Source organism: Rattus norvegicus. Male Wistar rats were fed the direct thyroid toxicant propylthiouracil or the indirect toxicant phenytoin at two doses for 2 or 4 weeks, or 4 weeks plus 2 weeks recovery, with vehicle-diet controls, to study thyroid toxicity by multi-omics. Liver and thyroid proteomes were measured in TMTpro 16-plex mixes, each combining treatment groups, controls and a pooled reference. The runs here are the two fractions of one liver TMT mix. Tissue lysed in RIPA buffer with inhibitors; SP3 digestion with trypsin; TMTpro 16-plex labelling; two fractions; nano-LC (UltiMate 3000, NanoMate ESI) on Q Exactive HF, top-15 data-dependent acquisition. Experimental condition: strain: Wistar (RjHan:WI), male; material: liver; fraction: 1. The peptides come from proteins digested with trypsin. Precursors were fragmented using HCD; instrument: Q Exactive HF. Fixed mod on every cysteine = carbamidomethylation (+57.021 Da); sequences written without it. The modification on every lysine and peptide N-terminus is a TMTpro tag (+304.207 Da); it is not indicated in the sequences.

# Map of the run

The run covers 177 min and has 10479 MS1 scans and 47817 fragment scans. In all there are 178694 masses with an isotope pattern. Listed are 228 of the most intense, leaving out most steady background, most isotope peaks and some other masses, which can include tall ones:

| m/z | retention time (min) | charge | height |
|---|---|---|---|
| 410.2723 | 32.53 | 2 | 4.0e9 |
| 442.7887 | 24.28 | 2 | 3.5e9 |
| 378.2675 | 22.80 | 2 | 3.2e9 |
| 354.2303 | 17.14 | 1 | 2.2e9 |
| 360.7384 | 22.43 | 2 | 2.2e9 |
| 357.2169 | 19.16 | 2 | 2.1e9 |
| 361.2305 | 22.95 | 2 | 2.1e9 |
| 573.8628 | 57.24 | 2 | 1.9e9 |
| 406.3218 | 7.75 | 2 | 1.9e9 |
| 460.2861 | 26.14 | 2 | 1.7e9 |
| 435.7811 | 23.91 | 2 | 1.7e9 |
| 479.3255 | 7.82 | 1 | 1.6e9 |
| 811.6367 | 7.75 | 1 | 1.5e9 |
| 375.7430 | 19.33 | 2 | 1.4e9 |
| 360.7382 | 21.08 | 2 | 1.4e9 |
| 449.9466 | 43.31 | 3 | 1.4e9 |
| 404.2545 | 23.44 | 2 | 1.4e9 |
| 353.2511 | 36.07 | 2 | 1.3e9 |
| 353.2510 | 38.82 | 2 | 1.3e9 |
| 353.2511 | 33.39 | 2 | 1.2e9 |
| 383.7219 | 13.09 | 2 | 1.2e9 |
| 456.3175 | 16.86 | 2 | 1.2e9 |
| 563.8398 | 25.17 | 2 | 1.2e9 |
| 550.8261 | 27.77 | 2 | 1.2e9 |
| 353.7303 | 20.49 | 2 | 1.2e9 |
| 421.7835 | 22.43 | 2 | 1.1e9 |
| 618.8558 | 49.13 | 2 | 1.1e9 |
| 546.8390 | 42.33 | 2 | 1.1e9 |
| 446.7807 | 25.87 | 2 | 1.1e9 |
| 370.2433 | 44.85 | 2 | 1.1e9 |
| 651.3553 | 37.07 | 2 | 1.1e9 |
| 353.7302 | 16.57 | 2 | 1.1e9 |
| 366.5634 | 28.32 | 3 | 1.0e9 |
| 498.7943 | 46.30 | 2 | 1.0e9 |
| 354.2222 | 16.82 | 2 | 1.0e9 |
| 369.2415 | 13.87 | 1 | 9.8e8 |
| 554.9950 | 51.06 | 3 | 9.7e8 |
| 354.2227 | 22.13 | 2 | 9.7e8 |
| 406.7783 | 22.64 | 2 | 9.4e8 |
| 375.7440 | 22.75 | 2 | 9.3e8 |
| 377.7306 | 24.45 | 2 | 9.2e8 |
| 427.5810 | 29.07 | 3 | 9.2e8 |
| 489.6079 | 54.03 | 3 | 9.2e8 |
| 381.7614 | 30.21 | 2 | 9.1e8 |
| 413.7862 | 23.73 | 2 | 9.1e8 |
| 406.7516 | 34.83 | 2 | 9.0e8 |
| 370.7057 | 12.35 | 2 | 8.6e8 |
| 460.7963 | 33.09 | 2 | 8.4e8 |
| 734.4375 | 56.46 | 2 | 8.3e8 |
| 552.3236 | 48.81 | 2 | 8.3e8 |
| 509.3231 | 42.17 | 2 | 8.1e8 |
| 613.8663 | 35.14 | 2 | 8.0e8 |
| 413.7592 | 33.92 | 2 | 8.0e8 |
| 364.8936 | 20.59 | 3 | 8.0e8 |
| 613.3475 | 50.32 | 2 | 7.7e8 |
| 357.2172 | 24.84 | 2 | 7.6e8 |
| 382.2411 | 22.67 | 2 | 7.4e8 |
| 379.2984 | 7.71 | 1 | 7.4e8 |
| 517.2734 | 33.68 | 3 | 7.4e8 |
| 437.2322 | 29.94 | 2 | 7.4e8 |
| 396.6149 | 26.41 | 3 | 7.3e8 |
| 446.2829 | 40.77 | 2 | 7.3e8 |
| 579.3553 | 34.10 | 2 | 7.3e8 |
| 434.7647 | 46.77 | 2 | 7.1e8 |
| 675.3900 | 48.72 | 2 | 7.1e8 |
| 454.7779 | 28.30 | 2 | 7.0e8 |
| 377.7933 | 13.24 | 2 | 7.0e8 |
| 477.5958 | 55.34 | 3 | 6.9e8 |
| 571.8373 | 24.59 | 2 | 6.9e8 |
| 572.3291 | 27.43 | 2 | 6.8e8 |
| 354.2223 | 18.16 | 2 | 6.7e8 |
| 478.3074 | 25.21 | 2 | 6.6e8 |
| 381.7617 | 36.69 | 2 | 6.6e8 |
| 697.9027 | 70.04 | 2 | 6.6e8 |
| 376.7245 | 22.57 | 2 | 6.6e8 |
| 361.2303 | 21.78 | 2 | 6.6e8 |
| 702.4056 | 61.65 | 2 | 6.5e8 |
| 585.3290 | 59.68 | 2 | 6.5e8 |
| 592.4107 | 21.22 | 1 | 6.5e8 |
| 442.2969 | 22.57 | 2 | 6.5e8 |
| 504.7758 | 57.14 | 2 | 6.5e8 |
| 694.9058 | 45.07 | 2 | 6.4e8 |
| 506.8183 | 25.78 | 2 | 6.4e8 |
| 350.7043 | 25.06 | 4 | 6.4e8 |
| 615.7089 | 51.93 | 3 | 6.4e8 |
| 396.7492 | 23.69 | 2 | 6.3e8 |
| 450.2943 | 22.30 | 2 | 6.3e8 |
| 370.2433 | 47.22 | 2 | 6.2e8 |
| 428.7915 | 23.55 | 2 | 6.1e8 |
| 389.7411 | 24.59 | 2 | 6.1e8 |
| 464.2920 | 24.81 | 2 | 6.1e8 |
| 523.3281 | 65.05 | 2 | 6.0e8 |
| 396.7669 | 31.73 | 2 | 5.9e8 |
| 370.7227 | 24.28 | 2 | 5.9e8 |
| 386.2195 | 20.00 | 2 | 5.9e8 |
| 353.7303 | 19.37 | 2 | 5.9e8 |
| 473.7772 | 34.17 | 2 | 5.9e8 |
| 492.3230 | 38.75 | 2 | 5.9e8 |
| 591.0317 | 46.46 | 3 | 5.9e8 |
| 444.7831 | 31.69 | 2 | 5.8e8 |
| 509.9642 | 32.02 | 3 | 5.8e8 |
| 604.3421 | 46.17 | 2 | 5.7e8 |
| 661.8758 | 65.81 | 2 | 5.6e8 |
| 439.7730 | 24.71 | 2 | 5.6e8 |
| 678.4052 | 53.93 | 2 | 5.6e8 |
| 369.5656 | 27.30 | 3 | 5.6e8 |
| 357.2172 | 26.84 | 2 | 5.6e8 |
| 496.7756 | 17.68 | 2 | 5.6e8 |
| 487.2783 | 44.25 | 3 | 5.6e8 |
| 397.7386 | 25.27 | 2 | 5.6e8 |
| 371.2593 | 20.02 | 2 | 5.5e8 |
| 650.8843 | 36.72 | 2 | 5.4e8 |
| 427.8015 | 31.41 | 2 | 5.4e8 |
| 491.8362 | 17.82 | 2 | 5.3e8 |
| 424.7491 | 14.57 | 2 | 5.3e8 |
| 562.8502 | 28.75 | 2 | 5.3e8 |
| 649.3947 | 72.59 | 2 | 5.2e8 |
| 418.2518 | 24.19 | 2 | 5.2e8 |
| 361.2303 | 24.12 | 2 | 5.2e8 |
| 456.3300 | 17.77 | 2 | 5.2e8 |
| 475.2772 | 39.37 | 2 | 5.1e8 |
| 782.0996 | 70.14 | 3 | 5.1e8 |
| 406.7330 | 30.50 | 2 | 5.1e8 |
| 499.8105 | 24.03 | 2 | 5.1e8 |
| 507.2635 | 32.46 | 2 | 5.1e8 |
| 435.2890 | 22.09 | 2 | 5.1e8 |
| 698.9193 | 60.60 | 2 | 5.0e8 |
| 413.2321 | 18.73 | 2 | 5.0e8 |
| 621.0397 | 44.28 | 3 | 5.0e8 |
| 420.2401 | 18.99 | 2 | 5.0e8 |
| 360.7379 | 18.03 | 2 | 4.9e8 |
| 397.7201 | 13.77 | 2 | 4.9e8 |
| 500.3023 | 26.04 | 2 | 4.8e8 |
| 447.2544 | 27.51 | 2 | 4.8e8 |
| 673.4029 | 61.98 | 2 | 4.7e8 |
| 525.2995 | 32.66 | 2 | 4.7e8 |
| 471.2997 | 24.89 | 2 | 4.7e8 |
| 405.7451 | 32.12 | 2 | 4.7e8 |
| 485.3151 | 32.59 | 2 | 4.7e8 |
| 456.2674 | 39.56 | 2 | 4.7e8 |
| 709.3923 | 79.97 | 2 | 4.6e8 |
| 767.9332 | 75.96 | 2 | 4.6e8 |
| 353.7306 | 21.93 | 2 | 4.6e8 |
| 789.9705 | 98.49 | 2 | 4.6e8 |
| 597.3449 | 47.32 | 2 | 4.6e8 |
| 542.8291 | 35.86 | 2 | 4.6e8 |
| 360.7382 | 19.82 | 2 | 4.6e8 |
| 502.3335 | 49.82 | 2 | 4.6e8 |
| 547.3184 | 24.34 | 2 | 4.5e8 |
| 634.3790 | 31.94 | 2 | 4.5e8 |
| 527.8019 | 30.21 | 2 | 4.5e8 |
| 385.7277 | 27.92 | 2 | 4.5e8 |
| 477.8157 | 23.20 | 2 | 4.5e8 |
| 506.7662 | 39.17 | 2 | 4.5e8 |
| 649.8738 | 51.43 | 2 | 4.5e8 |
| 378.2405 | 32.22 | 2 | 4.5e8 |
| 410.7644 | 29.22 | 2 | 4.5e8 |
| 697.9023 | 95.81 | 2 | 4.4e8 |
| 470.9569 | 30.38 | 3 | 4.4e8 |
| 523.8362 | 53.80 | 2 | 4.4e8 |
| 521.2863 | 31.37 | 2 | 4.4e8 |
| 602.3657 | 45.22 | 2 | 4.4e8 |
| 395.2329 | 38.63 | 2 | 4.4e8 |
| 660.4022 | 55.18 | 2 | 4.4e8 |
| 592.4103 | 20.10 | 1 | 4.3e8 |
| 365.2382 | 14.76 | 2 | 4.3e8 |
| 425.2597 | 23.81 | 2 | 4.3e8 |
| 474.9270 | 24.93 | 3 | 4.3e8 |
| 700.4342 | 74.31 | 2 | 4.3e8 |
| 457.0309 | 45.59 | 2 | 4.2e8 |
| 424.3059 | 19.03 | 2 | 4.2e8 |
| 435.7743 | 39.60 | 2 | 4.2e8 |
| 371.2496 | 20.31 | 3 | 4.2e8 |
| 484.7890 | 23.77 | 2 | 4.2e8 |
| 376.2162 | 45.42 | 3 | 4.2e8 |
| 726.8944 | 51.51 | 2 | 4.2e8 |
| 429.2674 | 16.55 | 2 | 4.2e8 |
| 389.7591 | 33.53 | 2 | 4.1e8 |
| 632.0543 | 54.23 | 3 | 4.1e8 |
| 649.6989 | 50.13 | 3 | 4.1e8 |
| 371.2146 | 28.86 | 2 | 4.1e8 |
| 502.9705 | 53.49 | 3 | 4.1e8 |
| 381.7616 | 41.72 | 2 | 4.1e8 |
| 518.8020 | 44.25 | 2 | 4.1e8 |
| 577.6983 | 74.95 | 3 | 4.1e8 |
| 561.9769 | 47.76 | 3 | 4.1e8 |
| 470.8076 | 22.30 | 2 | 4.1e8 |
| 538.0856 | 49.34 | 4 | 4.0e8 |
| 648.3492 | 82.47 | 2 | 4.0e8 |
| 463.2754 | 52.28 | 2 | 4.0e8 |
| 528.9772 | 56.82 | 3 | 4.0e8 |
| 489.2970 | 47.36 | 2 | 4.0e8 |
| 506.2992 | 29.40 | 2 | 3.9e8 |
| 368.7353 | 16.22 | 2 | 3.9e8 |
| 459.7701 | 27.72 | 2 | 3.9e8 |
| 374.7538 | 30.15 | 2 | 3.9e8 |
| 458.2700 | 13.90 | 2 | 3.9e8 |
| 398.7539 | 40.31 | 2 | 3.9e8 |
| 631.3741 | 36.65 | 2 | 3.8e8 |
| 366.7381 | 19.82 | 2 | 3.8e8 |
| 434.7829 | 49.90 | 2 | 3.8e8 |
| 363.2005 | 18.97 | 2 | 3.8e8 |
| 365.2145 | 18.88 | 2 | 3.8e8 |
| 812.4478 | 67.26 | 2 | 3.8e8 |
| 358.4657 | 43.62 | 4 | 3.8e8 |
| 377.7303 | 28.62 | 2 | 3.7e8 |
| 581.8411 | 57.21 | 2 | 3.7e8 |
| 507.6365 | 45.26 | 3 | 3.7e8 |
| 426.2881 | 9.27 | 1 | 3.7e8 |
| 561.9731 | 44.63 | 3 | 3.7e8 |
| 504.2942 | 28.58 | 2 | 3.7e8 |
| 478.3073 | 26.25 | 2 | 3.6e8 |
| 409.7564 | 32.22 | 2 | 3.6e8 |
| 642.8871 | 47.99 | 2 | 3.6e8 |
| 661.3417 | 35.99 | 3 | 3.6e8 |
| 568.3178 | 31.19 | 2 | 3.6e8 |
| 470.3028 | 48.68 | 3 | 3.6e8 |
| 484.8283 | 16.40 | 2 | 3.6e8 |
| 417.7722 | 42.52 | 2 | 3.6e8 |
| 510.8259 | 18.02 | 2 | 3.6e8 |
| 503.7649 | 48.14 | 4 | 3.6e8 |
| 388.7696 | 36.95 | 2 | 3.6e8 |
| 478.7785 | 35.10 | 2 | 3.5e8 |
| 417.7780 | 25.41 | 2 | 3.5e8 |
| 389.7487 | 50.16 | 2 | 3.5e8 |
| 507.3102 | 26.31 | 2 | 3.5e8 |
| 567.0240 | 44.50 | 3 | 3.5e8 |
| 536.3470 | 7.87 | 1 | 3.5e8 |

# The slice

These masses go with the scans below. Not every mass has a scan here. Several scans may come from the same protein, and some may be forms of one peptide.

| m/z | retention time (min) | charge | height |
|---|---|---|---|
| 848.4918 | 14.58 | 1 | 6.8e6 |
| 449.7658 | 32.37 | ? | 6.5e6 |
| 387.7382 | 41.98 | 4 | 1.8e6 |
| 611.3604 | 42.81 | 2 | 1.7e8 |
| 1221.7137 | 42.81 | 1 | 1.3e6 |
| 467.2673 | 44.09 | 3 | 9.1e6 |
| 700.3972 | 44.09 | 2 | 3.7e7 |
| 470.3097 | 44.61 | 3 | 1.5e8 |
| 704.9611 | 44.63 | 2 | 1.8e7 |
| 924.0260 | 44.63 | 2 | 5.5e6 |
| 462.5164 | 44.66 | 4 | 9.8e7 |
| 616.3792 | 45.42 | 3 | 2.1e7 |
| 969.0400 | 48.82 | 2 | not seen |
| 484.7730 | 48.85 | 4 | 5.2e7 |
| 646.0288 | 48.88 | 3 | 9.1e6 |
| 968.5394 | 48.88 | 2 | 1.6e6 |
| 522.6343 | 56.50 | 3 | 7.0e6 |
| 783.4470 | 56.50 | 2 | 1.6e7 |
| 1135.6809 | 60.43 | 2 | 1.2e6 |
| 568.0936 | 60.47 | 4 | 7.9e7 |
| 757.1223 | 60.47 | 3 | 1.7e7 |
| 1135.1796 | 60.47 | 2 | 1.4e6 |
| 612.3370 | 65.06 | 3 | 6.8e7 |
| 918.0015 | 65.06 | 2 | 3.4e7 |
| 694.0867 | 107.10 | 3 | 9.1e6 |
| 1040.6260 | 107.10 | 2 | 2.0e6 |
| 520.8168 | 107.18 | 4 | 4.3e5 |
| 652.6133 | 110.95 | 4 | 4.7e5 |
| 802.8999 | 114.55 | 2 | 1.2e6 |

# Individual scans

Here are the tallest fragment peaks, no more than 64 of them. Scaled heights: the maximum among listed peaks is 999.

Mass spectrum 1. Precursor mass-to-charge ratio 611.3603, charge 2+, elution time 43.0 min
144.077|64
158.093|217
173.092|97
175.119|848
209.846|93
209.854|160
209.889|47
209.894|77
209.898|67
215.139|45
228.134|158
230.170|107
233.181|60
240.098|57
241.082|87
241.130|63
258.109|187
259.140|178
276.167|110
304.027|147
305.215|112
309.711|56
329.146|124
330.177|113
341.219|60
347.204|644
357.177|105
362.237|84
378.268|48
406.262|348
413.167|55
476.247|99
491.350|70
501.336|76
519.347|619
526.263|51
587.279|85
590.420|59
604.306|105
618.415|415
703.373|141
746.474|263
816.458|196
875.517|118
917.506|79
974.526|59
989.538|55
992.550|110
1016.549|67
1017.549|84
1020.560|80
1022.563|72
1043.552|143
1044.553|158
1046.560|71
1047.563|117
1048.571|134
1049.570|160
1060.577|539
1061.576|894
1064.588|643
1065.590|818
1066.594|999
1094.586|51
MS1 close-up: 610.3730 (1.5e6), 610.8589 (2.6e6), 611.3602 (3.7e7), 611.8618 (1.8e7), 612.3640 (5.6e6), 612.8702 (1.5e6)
Peak assignments: {"175.119": "y(1)", "276.167": "y(2)", "347.204": "y(3)", "476.247": "y(4)", "604.306": "y(5)", "703.373": "y(6)", "816.458": "y(7)", "406.262": "b(1)", "519.347": "b(2)", "618.415": "b(3)", "746.474": "b(4)", "875.517": "b(5)", "158.093": "y(1)-NH3", "259.140": "y(2)-NH3", "330.177": "y(3)-NH3", "587.279": "y(5)-NH3", "501.336": "b(2)-H2O", "378.268": "a(1)", "491.350": "a(2)", "590.420": "a(3)", "329.146": "internal QEA", "341.219": "internal IVQ", "357.177": "internal VQE", "305.215": "cleaved tag"}
First choice: TIVQEATR (confidence 0.99)
Protein: Delta-1-pyrroline-5-carboxylate dehydrogenase, mitochondrial (Aldh4a1, P0C2X9)

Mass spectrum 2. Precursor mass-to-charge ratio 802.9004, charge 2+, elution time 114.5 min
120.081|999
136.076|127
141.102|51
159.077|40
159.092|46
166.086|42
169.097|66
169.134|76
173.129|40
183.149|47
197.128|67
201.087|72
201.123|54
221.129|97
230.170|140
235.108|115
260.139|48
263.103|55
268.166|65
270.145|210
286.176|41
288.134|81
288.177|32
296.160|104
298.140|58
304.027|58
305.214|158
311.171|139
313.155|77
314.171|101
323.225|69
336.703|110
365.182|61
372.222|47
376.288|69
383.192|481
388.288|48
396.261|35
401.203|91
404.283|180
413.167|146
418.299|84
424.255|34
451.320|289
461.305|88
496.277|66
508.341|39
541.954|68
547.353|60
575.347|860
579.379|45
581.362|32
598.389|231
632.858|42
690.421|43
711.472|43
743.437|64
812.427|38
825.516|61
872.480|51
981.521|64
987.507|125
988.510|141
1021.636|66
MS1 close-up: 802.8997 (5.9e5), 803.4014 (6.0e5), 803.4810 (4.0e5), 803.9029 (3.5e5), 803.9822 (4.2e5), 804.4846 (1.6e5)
Peak assignments: {"166.086": "y(1)", "313.155": "y(2)", "404.283": "b(1)", "461.305": "b(2)", "575.347": "b(3)", "743.437": "b(5)", "872.480": "b(6)", "987.507": "b(7)", "376.288": "a(1)", "547.353": "a(3)", "298.140": "internal PAE", "413.167": "internal PAED", "120.081": "Imm-F", "305.214": "cleaved tag", "988.510": "b(7) iso1"}
First choice: VGNPAEDFGTFF (confidence 0.99)
Protein: Delta-1-pyrroline-5-carboxylate dehydrogenase, mitochondrial (Aldh4a1, P0C2X9)

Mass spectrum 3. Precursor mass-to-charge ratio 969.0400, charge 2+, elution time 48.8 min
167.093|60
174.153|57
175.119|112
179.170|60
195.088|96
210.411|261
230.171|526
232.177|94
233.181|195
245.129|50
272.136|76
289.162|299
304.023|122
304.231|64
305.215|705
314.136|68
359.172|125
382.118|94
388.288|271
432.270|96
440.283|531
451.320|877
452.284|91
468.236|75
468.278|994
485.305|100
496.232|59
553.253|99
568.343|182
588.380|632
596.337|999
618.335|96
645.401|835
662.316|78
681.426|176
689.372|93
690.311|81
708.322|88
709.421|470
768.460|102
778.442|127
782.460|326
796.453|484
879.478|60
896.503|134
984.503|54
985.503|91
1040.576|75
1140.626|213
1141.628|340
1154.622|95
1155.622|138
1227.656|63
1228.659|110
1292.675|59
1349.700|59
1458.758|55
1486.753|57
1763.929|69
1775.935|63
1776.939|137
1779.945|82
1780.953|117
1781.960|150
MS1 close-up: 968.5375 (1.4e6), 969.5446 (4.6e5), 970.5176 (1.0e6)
Peak assignments: {"451.320": "y(1)", "588.380": "y(2)", "645.401": "y(3)", "782.460": "y(4)", "896.503": "y(5)", "1140.626": "y(7)", "1227.656": "y(8)", "468.278": "b(1)", "596.337": "b(2)", "709.421": "b(3)", "796.453": "b(4)", "1040.576": "b(6)", "1154.622": "b(7)", "879.478": "y(5)-NH3", "778.442": "b(4)-H2O", "440.283": "a(1)", "568.343": "a(2)", "681.426": "a(3)", "768.460": "a(4)", "167.093": "internal HG-CO", "195.088": "internal HG", "245.129": "internal PF", "359.172": "internal PFN", "496.232": "internal PFNH", "553.253": "internal PFNHG", "690.311": "internal PFNHGH", "305.215": "cleaved tag", "1141.628": "y(7) iso1", "1155.622": "b(7) iso1", "1228.659": "y(8) iso1"}
First choice: YQLSPFNHGHK via the M+1 peak (confidence 0.99)
Protein: Delta-1-pyrroline-5-carboxylate dehydrogenase, mitochondrial (Aldh4a1, P0C2X9)

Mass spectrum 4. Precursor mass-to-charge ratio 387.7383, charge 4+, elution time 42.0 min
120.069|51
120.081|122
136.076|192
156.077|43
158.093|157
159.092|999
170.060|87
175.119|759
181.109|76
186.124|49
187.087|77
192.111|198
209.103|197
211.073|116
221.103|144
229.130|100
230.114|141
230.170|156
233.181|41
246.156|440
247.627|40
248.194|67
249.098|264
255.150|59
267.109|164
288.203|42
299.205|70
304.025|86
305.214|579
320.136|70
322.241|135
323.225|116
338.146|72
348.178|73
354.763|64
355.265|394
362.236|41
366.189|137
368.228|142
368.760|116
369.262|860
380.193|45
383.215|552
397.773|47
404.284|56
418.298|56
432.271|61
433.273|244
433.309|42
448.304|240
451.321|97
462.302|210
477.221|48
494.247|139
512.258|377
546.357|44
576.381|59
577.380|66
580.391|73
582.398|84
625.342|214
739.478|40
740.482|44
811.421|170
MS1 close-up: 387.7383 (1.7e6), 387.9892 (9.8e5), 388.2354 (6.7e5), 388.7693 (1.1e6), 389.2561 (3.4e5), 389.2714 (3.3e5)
Peak assignments: {"175.119": "y(1)", "246.156": "y(2)", "383.215": "y(3)", "192.111": "y(3)(2+)", "512.258": "y(4)", "625.342": "y(5)", "811.421": "y(6)", "369.262": "b(1)(2+)", "462.302": "b(2)(2+)", "158.093": "y(1)-NH3", "229.130": "y(2)-NH3", "366.189": "y(3)-NH3", "494.247": "y(4)-H2O", "247.627": "y(4)-H2O(2+)", "181.109": "internal HA-CO", "209.103": "internal HA", "249.098": "internal EH-H2O", "267.109": "internal EH", "320.136": "internal EHA-H2O", "338.146": "internal EHA", "380.193": "internal LEH", "159.092": "Imm-W", "305.214": "cleaved tag"}
First choice: KWLEHAR (confidence 0.99)
Protein: Delta-1-pyrroline-5-carboxylate dehydrogenase, mitochondrial (Aldh4a1, P0C2X9)

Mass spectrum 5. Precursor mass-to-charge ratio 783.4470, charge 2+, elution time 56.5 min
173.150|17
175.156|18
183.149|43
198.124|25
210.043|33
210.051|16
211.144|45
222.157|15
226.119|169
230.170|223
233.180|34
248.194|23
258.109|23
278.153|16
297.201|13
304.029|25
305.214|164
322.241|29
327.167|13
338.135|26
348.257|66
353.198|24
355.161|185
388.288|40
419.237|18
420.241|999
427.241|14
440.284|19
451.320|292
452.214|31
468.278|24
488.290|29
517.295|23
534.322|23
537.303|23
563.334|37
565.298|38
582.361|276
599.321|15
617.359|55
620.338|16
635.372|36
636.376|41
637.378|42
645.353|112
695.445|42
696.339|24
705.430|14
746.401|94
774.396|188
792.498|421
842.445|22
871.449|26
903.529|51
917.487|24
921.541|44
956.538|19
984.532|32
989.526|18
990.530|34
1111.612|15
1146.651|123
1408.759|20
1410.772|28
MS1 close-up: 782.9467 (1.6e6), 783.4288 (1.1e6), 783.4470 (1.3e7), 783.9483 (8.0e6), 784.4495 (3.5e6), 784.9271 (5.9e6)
Peak assignments: {"451.320": "y(1)", "582.361": "y(2)", "695.445": "y(3)", "792.498": "y(4)", "921.541": "y(5)", "1146.651": "y(7)", "420.241": "b(1)", "517.295": "b(2)", "645.353": "b(3)", "774.396": "b(4)", "871.449": "b(5)", "984.532": "b(6)", "903.529": "y(5)-H2O", "617.359": "a(3)", "746.401": "a(4)", "956.538": "a(6)", "183.149": "internal PI-CO", "198.124": "internal PQ-CO", "211.144": "internal PI", "226.119": "internal PQ", "258.109": "internal QE", "355.161": "internal PQE", "452.214": "internal PQEP", "565.298": "internal PQEPI", "696.339": "internal PQEPIM", "305.214": "cleaved tag"}
First choice: DPQEPIMK (confidence 0.99)
Protein: Delta-1-pyrroline-5-carboxylate dehydrogenase, mitochondrial (Aldh4a1, P0C2X9)

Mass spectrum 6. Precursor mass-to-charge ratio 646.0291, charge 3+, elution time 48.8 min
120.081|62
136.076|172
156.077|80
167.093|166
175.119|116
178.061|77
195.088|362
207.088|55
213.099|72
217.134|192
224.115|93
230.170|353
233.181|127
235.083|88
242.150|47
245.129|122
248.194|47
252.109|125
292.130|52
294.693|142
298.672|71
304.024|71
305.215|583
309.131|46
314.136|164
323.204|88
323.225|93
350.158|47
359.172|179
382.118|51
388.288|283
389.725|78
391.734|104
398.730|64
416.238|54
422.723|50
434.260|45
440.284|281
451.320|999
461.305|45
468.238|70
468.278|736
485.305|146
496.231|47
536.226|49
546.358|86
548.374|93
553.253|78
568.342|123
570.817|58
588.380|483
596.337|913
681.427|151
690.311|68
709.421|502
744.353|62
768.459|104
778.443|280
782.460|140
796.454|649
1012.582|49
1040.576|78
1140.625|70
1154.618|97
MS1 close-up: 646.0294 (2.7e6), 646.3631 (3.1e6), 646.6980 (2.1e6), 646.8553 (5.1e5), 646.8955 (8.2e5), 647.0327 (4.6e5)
Peak assignments: {"451.320": "y(1)", "588.380": "y(2)", "294.693": "y(2)(2+)", "323.204": "y(3)(2+)", "782.460": "y(4)", "391.734": "y(4)(2+)", "1140.625": "y(7)", "570.817": "y(7)(2+)", "468.278": "b(1)", "596.337": "b(2)", "709.421": "b(3)", "796.454": "b(4)", "1040.576": "b(6)", "1154.618": "b(7)", "778.443": "b(4)-H2O", "440.284": "a(1)", "568.342": "a(2)", "681.427": "a(3)", "768.459": "a(4)", "1012.582": "a(6)", "167.093": "internal HG-CO", "195.088": "internal HG", "217.134": "internal PF-CO", "224.115": "internal NH-CO", "242.150": "internal QL", "245.129": "internal PF", "252.109": "internal NH", "309.131": "internal NHG", "359.172": "internal PFN", "496.231": "internal PFNH", "553.253": "internal PFNHG", "690.311": "internal PFNHGH", "120.081": "Imm-F", "136.076": "Imm-Y", "305.215": "cleaved tag"}
First choice: YQLSPFNHGHK (confidence 0.99)
Protein: Delta-1-pyrroline-5-carboxylate dehydrogenase, mitochondrial (Aldh4a1, P0C2X9)

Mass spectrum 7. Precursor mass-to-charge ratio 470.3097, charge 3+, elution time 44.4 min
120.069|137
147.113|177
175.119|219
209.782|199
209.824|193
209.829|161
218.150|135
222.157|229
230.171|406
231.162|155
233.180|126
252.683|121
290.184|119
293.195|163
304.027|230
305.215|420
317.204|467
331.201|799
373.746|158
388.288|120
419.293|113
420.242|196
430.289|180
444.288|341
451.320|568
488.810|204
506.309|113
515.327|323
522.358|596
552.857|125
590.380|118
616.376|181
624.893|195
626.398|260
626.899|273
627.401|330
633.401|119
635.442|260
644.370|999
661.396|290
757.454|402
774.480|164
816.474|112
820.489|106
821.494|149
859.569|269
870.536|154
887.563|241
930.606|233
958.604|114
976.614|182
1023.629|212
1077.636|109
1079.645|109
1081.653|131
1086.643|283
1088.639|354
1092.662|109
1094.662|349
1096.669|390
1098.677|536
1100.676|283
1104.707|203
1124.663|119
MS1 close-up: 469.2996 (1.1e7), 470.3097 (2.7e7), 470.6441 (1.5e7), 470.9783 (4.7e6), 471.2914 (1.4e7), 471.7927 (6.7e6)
Peak assignments: {"451.320": "y(1)", "522.358": "y(2)", "635.442": "y(3)", "293.195": "y(5)(3+)", "231.162": "b(1)(2+)", "661.396": "b(3)", "331.201": "b(3)(2+)", "774.480": "b(4)", "887.563": "b(5)", "444.288": "b(5)(2+)", "958.604": "b(6)", "515.327": "b(2)-NH3", "644.370": "b(3)-NH3", "757.454": "b(4)-NH3", "870.536": "b(5)-NH3", "633.401": "a(3)", "859.569": "a(5)", "930.606": "a(6)", "305.215": "cleaved tag"}
First choice: RAEILAK (confidence 0.95)
Protein: Delta-1-pyrroline-5-carboxylate dehydrogenase, mitochondrial (Aldh4a1, P0C2X9)

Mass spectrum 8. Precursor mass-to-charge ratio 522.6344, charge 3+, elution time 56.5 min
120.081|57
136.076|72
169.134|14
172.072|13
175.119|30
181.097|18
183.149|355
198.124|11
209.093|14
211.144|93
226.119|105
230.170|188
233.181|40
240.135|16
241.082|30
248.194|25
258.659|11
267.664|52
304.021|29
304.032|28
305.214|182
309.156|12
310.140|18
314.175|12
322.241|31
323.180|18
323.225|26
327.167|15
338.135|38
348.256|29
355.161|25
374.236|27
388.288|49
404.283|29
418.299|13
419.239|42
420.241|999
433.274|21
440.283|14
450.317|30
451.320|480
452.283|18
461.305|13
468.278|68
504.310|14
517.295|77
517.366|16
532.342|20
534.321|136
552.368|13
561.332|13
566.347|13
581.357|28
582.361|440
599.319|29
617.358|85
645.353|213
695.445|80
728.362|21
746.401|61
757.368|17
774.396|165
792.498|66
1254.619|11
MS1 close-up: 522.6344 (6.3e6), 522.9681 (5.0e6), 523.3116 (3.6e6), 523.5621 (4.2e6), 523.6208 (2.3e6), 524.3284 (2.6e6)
The same neutral mass as scan 5, at another charge and at about the same time. The peaks in common include that scan's b(1), b(2), b(3), b(4), y(1), y(2), y(3) and y(4).
Peak assignments: {"451.320": "y(1)", "582.361": "y(2)", "695.445": "y(3)", "792.498": "y(4)", "420.241": "b(1)", "517.295": "b(2)", "645.353": "b(3)", "774.396": "b(4)", "757.368": "b(4)-NH3", "617.358": "a(3)", "746.401": "a(4)", "183.149": "internal PI-CO", "198.124": "internal PQ-CO", "211.144": "internal PI", "226.119": "internal PQ", "355.161": "internal PQE", "305.214": "cleaved tag"}
First choice: DPQEPIMK (confidence 0.99)
Protein: Delta-1-pyrroline-5-carboxylate dehydrogenase, mitochondrial (Aldh4a1, P0C2X9)

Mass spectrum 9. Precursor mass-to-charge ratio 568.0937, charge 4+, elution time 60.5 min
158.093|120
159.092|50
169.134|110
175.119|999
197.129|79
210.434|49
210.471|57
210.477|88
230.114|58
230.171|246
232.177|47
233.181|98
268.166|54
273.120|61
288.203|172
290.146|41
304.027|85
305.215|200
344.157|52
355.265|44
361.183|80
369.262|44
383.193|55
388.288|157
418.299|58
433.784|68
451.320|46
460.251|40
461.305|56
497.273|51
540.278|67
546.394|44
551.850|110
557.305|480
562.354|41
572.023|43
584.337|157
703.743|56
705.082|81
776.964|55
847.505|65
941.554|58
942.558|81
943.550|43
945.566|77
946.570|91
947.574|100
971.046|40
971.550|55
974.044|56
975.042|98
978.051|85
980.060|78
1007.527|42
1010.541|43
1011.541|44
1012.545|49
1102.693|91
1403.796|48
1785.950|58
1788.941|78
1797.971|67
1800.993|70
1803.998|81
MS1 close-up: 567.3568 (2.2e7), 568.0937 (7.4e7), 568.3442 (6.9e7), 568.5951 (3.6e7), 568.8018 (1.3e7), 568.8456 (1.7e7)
Peak assignments: {"175.119": "y(1)", "290.146": "y(2)", "361.183": "y(3)", "460.251": "y(4)", "557.305": "y(5)", "1102.693": "y(7)", "551.850": "y(7)(2+)", "1403.796": "y(9)", "369.262": "b(1)(2+)", "433.784": "b(2)(2+)", "584.337": "b(4)(2+)", "158.093": "y(1)-NH3", "273.120": "y(2)-NH3", "344.157": "y(3)-NH3", "540.278": "y(5)-NH3", "946.570": "b(8)-NH3(2+)", "169.134": "internal PV-CO", "197.129": "internal PV", "268.166": "internal PVA", "383.193": "internal PVAD", "546.394": "internal LK", "847.505": "internal WDLK", "159.092": "Imm-W", "305.215": "cleaved tag"}
First choice: KEWDLKPVADR (confidence 0.99)
Protein: Delta-1-pyrroline-5-carboxylate dehydrogenase, mitochondrial (Aldh4a1, P0C2X9)

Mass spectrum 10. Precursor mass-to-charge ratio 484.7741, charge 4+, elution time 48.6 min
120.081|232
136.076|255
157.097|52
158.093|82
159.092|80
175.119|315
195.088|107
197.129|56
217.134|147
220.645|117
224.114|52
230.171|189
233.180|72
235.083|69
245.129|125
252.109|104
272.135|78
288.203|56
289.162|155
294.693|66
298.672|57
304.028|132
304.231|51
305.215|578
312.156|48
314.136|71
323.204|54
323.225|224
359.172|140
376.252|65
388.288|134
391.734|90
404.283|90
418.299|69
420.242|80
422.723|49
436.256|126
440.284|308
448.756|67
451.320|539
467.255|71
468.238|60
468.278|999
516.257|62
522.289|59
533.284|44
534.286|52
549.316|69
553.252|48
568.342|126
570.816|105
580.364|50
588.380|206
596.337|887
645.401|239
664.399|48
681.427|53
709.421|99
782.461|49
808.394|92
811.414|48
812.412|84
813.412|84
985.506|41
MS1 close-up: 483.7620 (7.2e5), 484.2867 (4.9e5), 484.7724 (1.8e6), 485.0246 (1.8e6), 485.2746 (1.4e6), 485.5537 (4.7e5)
Same neutral mass as scan 6, in a different charge state and at about the same time. The peaks in common include scan 6's b(3), y(1), y(2), y(2)(2+), y(3)(2+), y(4), y(4)(2+) and y(7)(2+).
Peak assignments: {"451.320": "y(1)", "588.380": "y(2)", "294.693": "y(2)(2+)", "645.401": "y(3)", "323.204": "y(3)(2+)", "782.461": "y(4)", "391.734": "y(4)(2+)", "448.756": "y(5)(2+)", "522.289": "y(6)(2+)", "570.816": "y(7)(2+)", "468.278": "b(1)", "596.337": "b(2)", "709.421": "b(3)", "440.284": "a(1)", "568.342": "a(2)", "681.427": "a(3)", "195.088": "internal HG", "217.134": "internal PF-CO", "224.114": "internal NH-CO", "245.129": "internal PF", "252.109": "internal NH", "359.172": "internal PFN", "553.252": "internal PFNHG", "120.081": "Imm-F", "136.076": "Imm-Y", "305.215": "cleaved tag"}
First choice: YQLSPFNHGHK (confidence 0.99)
Protein: Delta-1-pyrroline-5-carboxylate dehydrogenase, mitochondrial (Aldh4a1, P0C2X9)

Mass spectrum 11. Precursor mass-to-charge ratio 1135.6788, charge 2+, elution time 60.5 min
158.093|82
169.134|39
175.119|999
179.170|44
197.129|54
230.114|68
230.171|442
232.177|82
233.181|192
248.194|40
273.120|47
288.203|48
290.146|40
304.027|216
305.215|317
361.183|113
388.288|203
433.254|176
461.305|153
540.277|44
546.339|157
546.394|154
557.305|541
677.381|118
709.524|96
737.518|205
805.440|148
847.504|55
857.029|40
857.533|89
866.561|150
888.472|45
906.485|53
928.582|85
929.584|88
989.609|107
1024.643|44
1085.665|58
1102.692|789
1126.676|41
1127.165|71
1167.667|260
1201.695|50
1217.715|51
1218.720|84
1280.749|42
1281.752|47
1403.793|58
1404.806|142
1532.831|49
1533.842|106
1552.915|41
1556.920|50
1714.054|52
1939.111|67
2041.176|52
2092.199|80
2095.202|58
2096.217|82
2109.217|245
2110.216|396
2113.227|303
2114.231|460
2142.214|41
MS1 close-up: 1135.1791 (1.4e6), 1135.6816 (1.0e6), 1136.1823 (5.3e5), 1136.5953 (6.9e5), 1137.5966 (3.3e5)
Peak assignments: {"175.119": "y(1)", "290.146": "y(2)", "361.183": "y(3)", "557.305": "y(5)", "989.609": "y(6)", "1102.692": "y(7)", "1217.715": "y(8)", "1403.793": "y(9)", "1532.831": "y(10)", "737.518": "b(1)", "866.561": "b(2)", "1167.667": "b(4)", "1280.749": "b(5)", "857.029": "b(6)(2+)", "158.093": "y(1)-NH3", "273.120": "y(2)-NH3", "540.277": "y(5)-NH3", "1085.665": "y(7)-NH3", "709.524": "a(1)", "1024.643": "a(3)", "1126.676": "precursor-NH3(2+)", "169.134": "internal PV-CO", "197.129": "internal PV", "546.394": "internal LK", "847.504": "internal WDLK", "305.215": "cleaved tag", "857.533": "b(6)(2+) iso1", "1218.720": "y(8) iso1", "1281.752": "b(5) iso1", "1404.806": "y(9) iso1", "1533.842": "y(10) iso1"}
First choice: KEWDLKPVADR via the M+1 peak (confidence 0.99)
Protein: Delta-1-pyrroline-5-carboxylate dehydrogenase, mitochondrial (Aldh4a1, P0C2X9)

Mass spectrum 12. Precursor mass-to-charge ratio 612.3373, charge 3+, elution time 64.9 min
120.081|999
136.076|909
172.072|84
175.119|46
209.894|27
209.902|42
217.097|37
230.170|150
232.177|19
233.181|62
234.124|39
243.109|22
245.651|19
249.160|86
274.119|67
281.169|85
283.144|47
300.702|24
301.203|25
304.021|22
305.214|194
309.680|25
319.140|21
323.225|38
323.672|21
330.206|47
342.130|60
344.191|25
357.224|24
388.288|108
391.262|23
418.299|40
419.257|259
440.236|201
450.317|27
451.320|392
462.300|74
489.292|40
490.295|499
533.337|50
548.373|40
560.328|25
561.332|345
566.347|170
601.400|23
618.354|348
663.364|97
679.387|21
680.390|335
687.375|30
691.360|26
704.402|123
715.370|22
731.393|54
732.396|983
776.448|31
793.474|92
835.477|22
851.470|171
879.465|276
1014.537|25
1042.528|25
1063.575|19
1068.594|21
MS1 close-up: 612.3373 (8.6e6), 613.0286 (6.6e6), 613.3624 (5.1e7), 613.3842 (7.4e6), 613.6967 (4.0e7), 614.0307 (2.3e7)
Peak assignments: {"451.320": "y(1)", "566.347": "y(2)", "680.390": "y(3)", "793.474": "y(4)", "419.257": "b(1)", "490.295": "b(2)", "561.332": "b(3)", "618.354": "b(4)", "732.396": "b(5)", "879.465": "b(6)", "1042.528": "b(7)", "663.364": "y(3)-NH3", "776.448": "y(4)-NH3", "715.370": "b(5)-NH3", "391.262": "a(1)", "462.300": "a(2)", "533.337": "a(3)", "704.402": "a(5)", "851.470": "a(6)", "1014.537": "a(7)", "172.072": "internal GN", "243.109": "internal AGN", "319.140": "internal GNF", "120.081": "Imm-F", "136.076": "Imm-Y", "305.214": "cleaved tag"}
First choice: NAAGNFYINDK (confidence 0.99)
Protein: Delta-1-pyrroline-5-carboxylate dehydrogenase, mitochondrial (Aldh4a1, P0C2X9)

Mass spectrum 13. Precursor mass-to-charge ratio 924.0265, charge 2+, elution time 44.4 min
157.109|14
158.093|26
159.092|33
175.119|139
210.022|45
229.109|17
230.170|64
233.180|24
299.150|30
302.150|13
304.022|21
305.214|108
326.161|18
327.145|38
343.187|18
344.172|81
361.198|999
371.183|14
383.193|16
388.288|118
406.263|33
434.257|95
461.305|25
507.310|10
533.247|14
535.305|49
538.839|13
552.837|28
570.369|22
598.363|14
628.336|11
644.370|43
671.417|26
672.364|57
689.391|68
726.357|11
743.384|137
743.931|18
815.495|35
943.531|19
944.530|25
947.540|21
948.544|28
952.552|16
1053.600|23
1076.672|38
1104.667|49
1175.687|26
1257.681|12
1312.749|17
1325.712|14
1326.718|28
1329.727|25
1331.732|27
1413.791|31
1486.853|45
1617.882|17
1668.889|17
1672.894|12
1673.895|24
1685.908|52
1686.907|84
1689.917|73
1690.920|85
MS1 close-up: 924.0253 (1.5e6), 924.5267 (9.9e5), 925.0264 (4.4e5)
Peak assignments: {"175.119": "y(1)", "361.198": "y(2)", "533.247": "y(4)", "743.384": "y(6)", "1175.687": "y(7)", "1312.749": "y(8)", "1413.791": "y(9)", "434.257": "b(1)", "535.305": "b(2)", "672.364": "b(3)", "1104.667": "b(4)", "1486.853": "b(8)", "743.931": "b(8)(2+)", "157.109": "y(1)-H2O", "158.093": "y(1)-NH3", "343.187": "y(2)-H2O", "344.172": "y(2)-NH3", "726.357": "y(6)-NH3", "406.263": "a(1)", "507.310": "a(2)", "644.370": "a(3)", "1076.672": "a(4)", "383.193": "internal PLGD", "570.369": "internal HK", "671.417": "internal THK", "159.092": "Imm-W", "305.214": "cleaved tag"}
First choice: ETHKPLGDWR (confidence 0.99)
Protein: a variant or close relative of Delta-1-pyrroline-5-carboxylate dehydrogenase, mitochondrial (Aldh4a1, P0C2X9)

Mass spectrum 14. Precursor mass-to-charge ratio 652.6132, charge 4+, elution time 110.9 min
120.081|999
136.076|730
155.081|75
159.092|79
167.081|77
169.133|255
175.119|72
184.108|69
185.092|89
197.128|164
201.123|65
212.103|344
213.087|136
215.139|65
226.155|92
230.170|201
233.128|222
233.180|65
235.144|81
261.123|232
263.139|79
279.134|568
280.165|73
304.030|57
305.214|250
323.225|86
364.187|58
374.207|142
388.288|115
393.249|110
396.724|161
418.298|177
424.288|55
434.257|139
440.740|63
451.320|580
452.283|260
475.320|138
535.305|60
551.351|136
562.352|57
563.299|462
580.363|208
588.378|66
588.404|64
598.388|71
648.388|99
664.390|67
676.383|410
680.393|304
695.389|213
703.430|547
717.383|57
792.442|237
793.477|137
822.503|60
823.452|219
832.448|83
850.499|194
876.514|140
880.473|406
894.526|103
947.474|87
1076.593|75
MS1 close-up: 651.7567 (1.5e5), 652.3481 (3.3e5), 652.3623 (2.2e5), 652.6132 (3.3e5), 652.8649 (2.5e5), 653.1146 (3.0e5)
Peak assignments: {"451.320": "y(1)", "580.363": "y(2)", "695.389": "y(3)", "792.442": "y(4)", "396.724": "y(4)(2+)", "434.257": "b(1)", "563.299": "b(2)", "676.383": "b(3)", "823.452": "b(4)", "880.473": "b(5)", "1076.593": "b(7)", "562.352": "y(2)-H2O", "535.305": "a(2)", "648.388": "a(3)", "155.081": "internal GP", "169.133": "internal PV-CO", "185.092": "internal PD-CO", "197.128": "internal PV", "201.123": "internal TV", "213.087": "internal PD", "215.139": "internal LT", "233.128": "internal YP-CO", "235.144": "internal VY-CO", "261.123": "internal YP", "263.139": "internal VY", "364.187": "internal TVY", "120.081": "Imm-F", "136.076": "Imm-Y", "305.214": "cleaved tag"}
First choice: EEIFGPVLTVYVYPDEK via the M+1 peak (confidence 0.99)
Protein: Delta-1-pyrroline-5-carboxylate dehydrogenase, mitochondrial (Aldh4a1, P0C2X9)

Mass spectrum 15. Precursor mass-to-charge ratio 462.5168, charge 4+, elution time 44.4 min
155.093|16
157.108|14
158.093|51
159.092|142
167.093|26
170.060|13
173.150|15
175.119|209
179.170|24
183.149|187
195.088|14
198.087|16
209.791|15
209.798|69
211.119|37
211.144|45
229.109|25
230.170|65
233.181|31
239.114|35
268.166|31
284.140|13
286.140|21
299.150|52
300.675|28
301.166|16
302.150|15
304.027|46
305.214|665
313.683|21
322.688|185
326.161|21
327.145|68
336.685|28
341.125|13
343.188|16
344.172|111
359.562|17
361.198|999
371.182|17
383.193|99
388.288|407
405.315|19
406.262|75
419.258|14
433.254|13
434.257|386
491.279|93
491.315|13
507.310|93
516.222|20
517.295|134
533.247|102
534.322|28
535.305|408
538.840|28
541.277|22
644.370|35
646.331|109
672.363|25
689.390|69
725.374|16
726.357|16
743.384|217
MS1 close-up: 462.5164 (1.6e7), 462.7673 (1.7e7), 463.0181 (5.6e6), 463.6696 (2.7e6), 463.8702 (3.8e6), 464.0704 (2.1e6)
Same neutral mass as scan 13, in a different charge state and at about the same time. The peaks in common include scan 13's b(1), b(2), b(3), y(1), y(2), y(4) and y(6).
Peak assignments: {"175.119": "y(1)", "361.198": "y(2)", "533.247": "y(4)", "646.331": "y(5)", "743.384": "y(6)", "434.257": "b(1)", "535.305": "b(2)", "672.363": "b(3)", "336.685": "b(3)(2+)", "157.108": "y(1)-H2O", "158.093": "y(1)-NH3", "343.188": "y(2)-H2O", "344.172": "y(2)-NH3", "516.222": "y(4)-NH3", "725.374": "y(6)-H2O", "726.357": "y(6)-NH3", "517.295": "b(2)-H2O", "406.262": "a(1)", "507.310": "a(2)", "644.370": "a(3)", "183.149": "internal PL-CO", "211.119": "internal TH-CO", "211.144": "internal PL", "239.114": "internal TH", "268.166": "internal PLG", "286.140": "internal LGD", "383.193": "internal PLGD", "159.092": "Imm-W", "305.214": "cleaved tag"}
First choice: ETHKPLGDWR (confidence 0.99)
Protein: a variant or close relative of Delta-1-pyrroline-5-carboxylate dehydrogenase, mitochondrial (Aldh4a1, P0C2X9)

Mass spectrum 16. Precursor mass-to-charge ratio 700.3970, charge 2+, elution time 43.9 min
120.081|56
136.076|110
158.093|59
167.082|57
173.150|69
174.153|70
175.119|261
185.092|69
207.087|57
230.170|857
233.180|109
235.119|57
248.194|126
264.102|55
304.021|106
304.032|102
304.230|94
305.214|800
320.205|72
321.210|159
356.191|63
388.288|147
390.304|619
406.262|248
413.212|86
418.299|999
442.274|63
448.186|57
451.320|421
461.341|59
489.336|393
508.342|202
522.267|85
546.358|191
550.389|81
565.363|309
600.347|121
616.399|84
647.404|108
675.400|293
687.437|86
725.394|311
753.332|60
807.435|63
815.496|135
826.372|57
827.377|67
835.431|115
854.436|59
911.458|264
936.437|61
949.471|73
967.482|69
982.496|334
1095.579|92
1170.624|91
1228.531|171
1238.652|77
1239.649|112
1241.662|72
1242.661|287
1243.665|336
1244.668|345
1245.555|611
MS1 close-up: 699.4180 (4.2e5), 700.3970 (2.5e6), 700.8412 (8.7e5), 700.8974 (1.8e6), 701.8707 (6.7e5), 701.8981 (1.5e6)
Peak assignments: {"451.320": "y(1)", "508.342": "y(2)", "565.363": "y(3)", "725.394": "y(4)", "854.436": "y(5)", "911.458": "y(6)", "982.496": "y(7)", "418.299": "b(1)", "489.336": "b(2)", "546.358": "b(3)", "675.400": "b(4)", "835.431": "b(5)", "949.471": "b(7)", "390.304": "a(1)", "461.341": "a(2)", "647.404": "a(4)", "807.435": "a(5)", "305.214": "cleaved tag"}
First choice: LAGECGGK (confidence 0.99)
Protein: Delta-1-pyrroline-5-carboxylate dehydrogenase, mitochondrial (Aldh4a1, P0C2X9)

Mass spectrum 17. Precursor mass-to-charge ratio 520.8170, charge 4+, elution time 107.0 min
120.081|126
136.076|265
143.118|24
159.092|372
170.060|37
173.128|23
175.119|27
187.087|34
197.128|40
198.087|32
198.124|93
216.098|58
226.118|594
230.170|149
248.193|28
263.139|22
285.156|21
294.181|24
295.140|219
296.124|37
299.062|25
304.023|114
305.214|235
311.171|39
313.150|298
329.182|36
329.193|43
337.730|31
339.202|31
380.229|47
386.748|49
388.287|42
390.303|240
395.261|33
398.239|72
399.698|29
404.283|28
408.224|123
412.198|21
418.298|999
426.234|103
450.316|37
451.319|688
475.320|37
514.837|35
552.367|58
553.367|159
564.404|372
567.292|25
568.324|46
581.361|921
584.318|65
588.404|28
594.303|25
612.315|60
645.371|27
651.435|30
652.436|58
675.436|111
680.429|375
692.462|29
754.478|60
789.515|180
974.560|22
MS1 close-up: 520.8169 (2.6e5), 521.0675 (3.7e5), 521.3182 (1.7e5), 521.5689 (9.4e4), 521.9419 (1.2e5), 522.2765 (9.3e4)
Peak assignments: {"451.319": "y(1)", "564.404": "y(2)", "692.462": "y(3)", "789.515": "y(4)", "395.261": "y(4)(2+)", "418.298": "b(1)", "581.361": "b(2)", "680.429": "b(3)", "675.436": "y(3)-NH3", "386.748": "y(4)-NH3(2+)", "974.560": "b(6)-H2O", "390.303": "a(1)", "553.367": "a(2)", "652.436": "a(3)", "197.128": "internal VP", "198.087": "internal QS-H2O", "198.124": "internal PQ-CO", "216.098": "internal QS", "226.118": "internal PQ", "263.139": "internal YV", "295.140": "internal PQS-H2O", "311.171": "internal QSL-H2O", "313.150": "internal PQS", "329.182": "internal QSL", "339.202": "internal PQI", "412.198": "internal WPQ", "426.234": "internal PQSL", "612.315": "internal PQSLW", "136.076": "Imm-Y", "159.092": "Imm-W", "305.214": "cleaved tag"}
First choice: LYVPQSLWPQIK (confidence 0.99)
Protein: Delta-1-pyrroline-5-carboxylate dehydrogenase, mitochondrial (Aldh4a1, P0C2X9)

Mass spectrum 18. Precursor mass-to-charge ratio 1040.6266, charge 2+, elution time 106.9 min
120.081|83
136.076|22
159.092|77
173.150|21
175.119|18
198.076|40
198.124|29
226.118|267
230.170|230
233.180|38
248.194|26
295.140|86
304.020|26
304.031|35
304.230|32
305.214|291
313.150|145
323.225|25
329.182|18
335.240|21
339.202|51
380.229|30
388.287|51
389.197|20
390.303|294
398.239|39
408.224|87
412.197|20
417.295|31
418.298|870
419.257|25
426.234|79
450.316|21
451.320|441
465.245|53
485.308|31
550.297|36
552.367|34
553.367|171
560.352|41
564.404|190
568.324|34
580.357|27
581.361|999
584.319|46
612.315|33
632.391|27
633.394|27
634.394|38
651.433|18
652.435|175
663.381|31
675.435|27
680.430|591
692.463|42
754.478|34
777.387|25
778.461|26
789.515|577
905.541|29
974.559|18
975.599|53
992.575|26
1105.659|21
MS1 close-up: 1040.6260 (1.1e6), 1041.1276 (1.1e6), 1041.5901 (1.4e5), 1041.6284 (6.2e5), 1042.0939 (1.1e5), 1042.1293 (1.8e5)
Same neutral mass as scan 17, in a different charge state and at about the same time. Recurring here: scan 17's b(1), b(2), b(3), y(1), y(2), y(3) and y(4).
Peak assignments: {"451.320": "y(1)", "564.404": "y(2)", "692.463": "y(3)", "789.515": "y(4)", "975.599": "y(5)", "418.298": "b(1)", "581.361": "b(2)", "680.430": "b(3)", "905.541": "b(5)", "992.575": "b(6)", "1105.659": "b(7)", "675.435": "y(3)-NH3", "974.559": "b(6)-H2O", "390.303": "a(1)", "553.367": "a(2)", "652.435": "a(3)", "198.124": "internal PQ-CO", "226.118": "internal PQ", "295.140": "internal PQS-H2O", "313.150": "internal PQS", "329.182": "internal QSL", "339.202": "internal PQI", "412.197": "internal WPQ", "426.234": "internal PQSL", "612.315": "internal PQSLW", "136.076": "Imm-Y", "159.092": "Imm-W", "305.214": "cleaved tag"}
First choice: LYVPQSLWPQIK (confidence 0.99)
Protein: Delta-1-pyrroline-5-carboxylate dehydrogenase, mitochondrial (Aldh4a1, P0C2X9)

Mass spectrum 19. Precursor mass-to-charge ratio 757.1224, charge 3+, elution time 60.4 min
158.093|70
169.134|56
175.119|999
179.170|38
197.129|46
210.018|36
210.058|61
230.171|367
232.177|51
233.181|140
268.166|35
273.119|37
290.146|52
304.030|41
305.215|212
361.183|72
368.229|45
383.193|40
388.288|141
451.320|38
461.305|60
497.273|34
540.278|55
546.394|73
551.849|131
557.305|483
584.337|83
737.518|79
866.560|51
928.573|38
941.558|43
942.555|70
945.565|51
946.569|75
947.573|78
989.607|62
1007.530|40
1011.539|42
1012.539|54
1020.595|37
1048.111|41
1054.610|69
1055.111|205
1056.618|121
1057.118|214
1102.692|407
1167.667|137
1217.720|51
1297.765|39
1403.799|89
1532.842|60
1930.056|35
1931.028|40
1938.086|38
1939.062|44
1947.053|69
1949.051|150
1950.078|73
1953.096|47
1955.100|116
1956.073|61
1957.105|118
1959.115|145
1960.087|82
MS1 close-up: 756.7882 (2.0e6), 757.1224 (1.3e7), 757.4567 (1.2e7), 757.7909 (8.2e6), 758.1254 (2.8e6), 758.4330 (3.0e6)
The same neutral mass as scan 9, in a different charge state and at about the same time. Recurring here: scan 9's b(4)(2+), y(1), y(2), y(3), y(5), y(7), y(7)(2+) and y(9).
Peak assignments: {"175.119": "y(1)", "290.146": "y(2)", "361.183": "y(3)", "557.305": "y(5)", "989.607": "y(6)", "1102.692": "y(7)", "551.849": "y(7)(2+)", "1217.720": "y(8)", "1403.799": "y(9)", "1532.842": "y(10)", "737.518": "b(1)", "866.560": "b(2)", "1167.667": "b(4)", "584.337": "b(4)(2+)", "158.093": "y(1)-NH3", "273.119": "y(2)-NH3", "540.278": "y(5)-NH3", "946.569": "b(8)-NH3(2+)", "169.134": "internal PV-CO", "197.129": "internal PV", "268.166": "internal PVA", "383.193": "internal PVAD", "546.394": "internal LK", "305.215": "cleaved tag"}
First choice: KEWDLKPVADR (confidence 0.99)
Protein: Delta-1-pyrroline-5-carboxylate dehydrogenase, mitochondrial (Aldh4a1, P0C2X9)

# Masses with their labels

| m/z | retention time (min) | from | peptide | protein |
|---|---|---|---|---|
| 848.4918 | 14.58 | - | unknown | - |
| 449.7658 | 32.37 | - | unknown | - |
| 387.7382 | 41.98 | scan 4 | KWLEHAR | Aldh4a1 |
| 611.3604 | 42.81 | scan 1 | TIVQEATR | Aldh4a1 |
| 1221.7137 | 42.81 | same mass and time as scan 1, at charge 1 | TIVQEATR | Aldh4a1 |
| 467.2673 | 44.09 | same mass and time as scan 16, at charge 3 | LAGECGGK | Aldh4a1 |
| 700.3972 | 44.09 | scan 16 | LAGECGGK | Aldh4a1 |
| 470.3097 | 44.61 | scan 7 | RAEILAK | Aldh4a1 |
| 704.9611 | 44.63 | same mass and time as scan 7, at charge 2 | RAEILAK | Aldh4a1 |
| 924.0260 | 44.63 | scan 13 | ETHKPLGDWR | a variant or close relative of Aldh4a1 |
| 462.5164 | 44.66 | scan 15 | ETHKPLGDWR | a variant or close relative of Aldh4a1 |
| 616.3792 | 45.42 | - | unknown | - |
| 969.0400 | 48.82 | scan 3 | YQLSPFNHGHK via the M+1 peak | Aldh4a1 |
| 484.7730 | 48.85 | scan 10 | YQLSPFNHGHK | Aldh4a1 |
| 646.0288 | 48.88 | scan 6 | YQLSPFNHGHK | Aldh4a1 |
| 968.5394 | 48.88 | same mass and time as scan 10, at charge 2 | YQLSPFNHGHK | Aldh4a1 |
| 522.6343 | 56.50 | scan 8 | DPQEPIMK | Aldh4a1 |
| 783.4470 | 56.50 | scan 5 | DPQEPIMK | Aldh4a1 |
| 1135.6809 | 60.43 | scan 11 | KEWDLKPVADR via the M+1 peak | Aldh4a1 |
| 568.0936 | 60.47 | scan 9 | KEWDLKPVADR | Aldh4a1 |
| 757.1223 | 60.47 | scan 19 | KEWDLKPVADR | Aldh4a1 |
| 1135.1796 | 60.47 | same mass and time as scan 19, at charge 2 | KEWDLKPVADR | Aldh4a1 |
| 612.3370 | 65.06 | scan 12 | NAAGNFYINDK | Aldh4a1 |
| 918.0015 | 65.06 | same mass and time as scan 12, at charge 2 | NAAGNFYINDK | Aldh4a1 |
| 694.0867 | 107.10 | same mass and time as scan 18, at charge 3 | LYVPQSLWPQIK | Aldh4a1 |
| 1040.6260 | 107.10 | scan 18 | LYVPQSLWPQIK | Aldh4a1 |
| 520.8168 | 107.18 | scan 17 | LYVPQSLWPQIK | Aldh4a1 |
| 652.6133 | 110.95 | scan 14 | EEIFGPVLTVYVYPDEK via the M+1 peak | Aldh4a1 |
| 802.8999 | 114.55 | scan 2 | VGNPAEDFGTFF | Aldh4a1 |

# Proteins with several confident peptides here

- Scans 1, 2, 3, 4, 5, 6, 7, 8, 9, 10, 11, 12, 13, 14, 15, 16, 17, 18 and 19: 12 peptides of Delta-1-pyrroline-5-carboxylate dehydrogenase, mitochondrial (Aldh4a1, P0C2X9) or of its close relatives.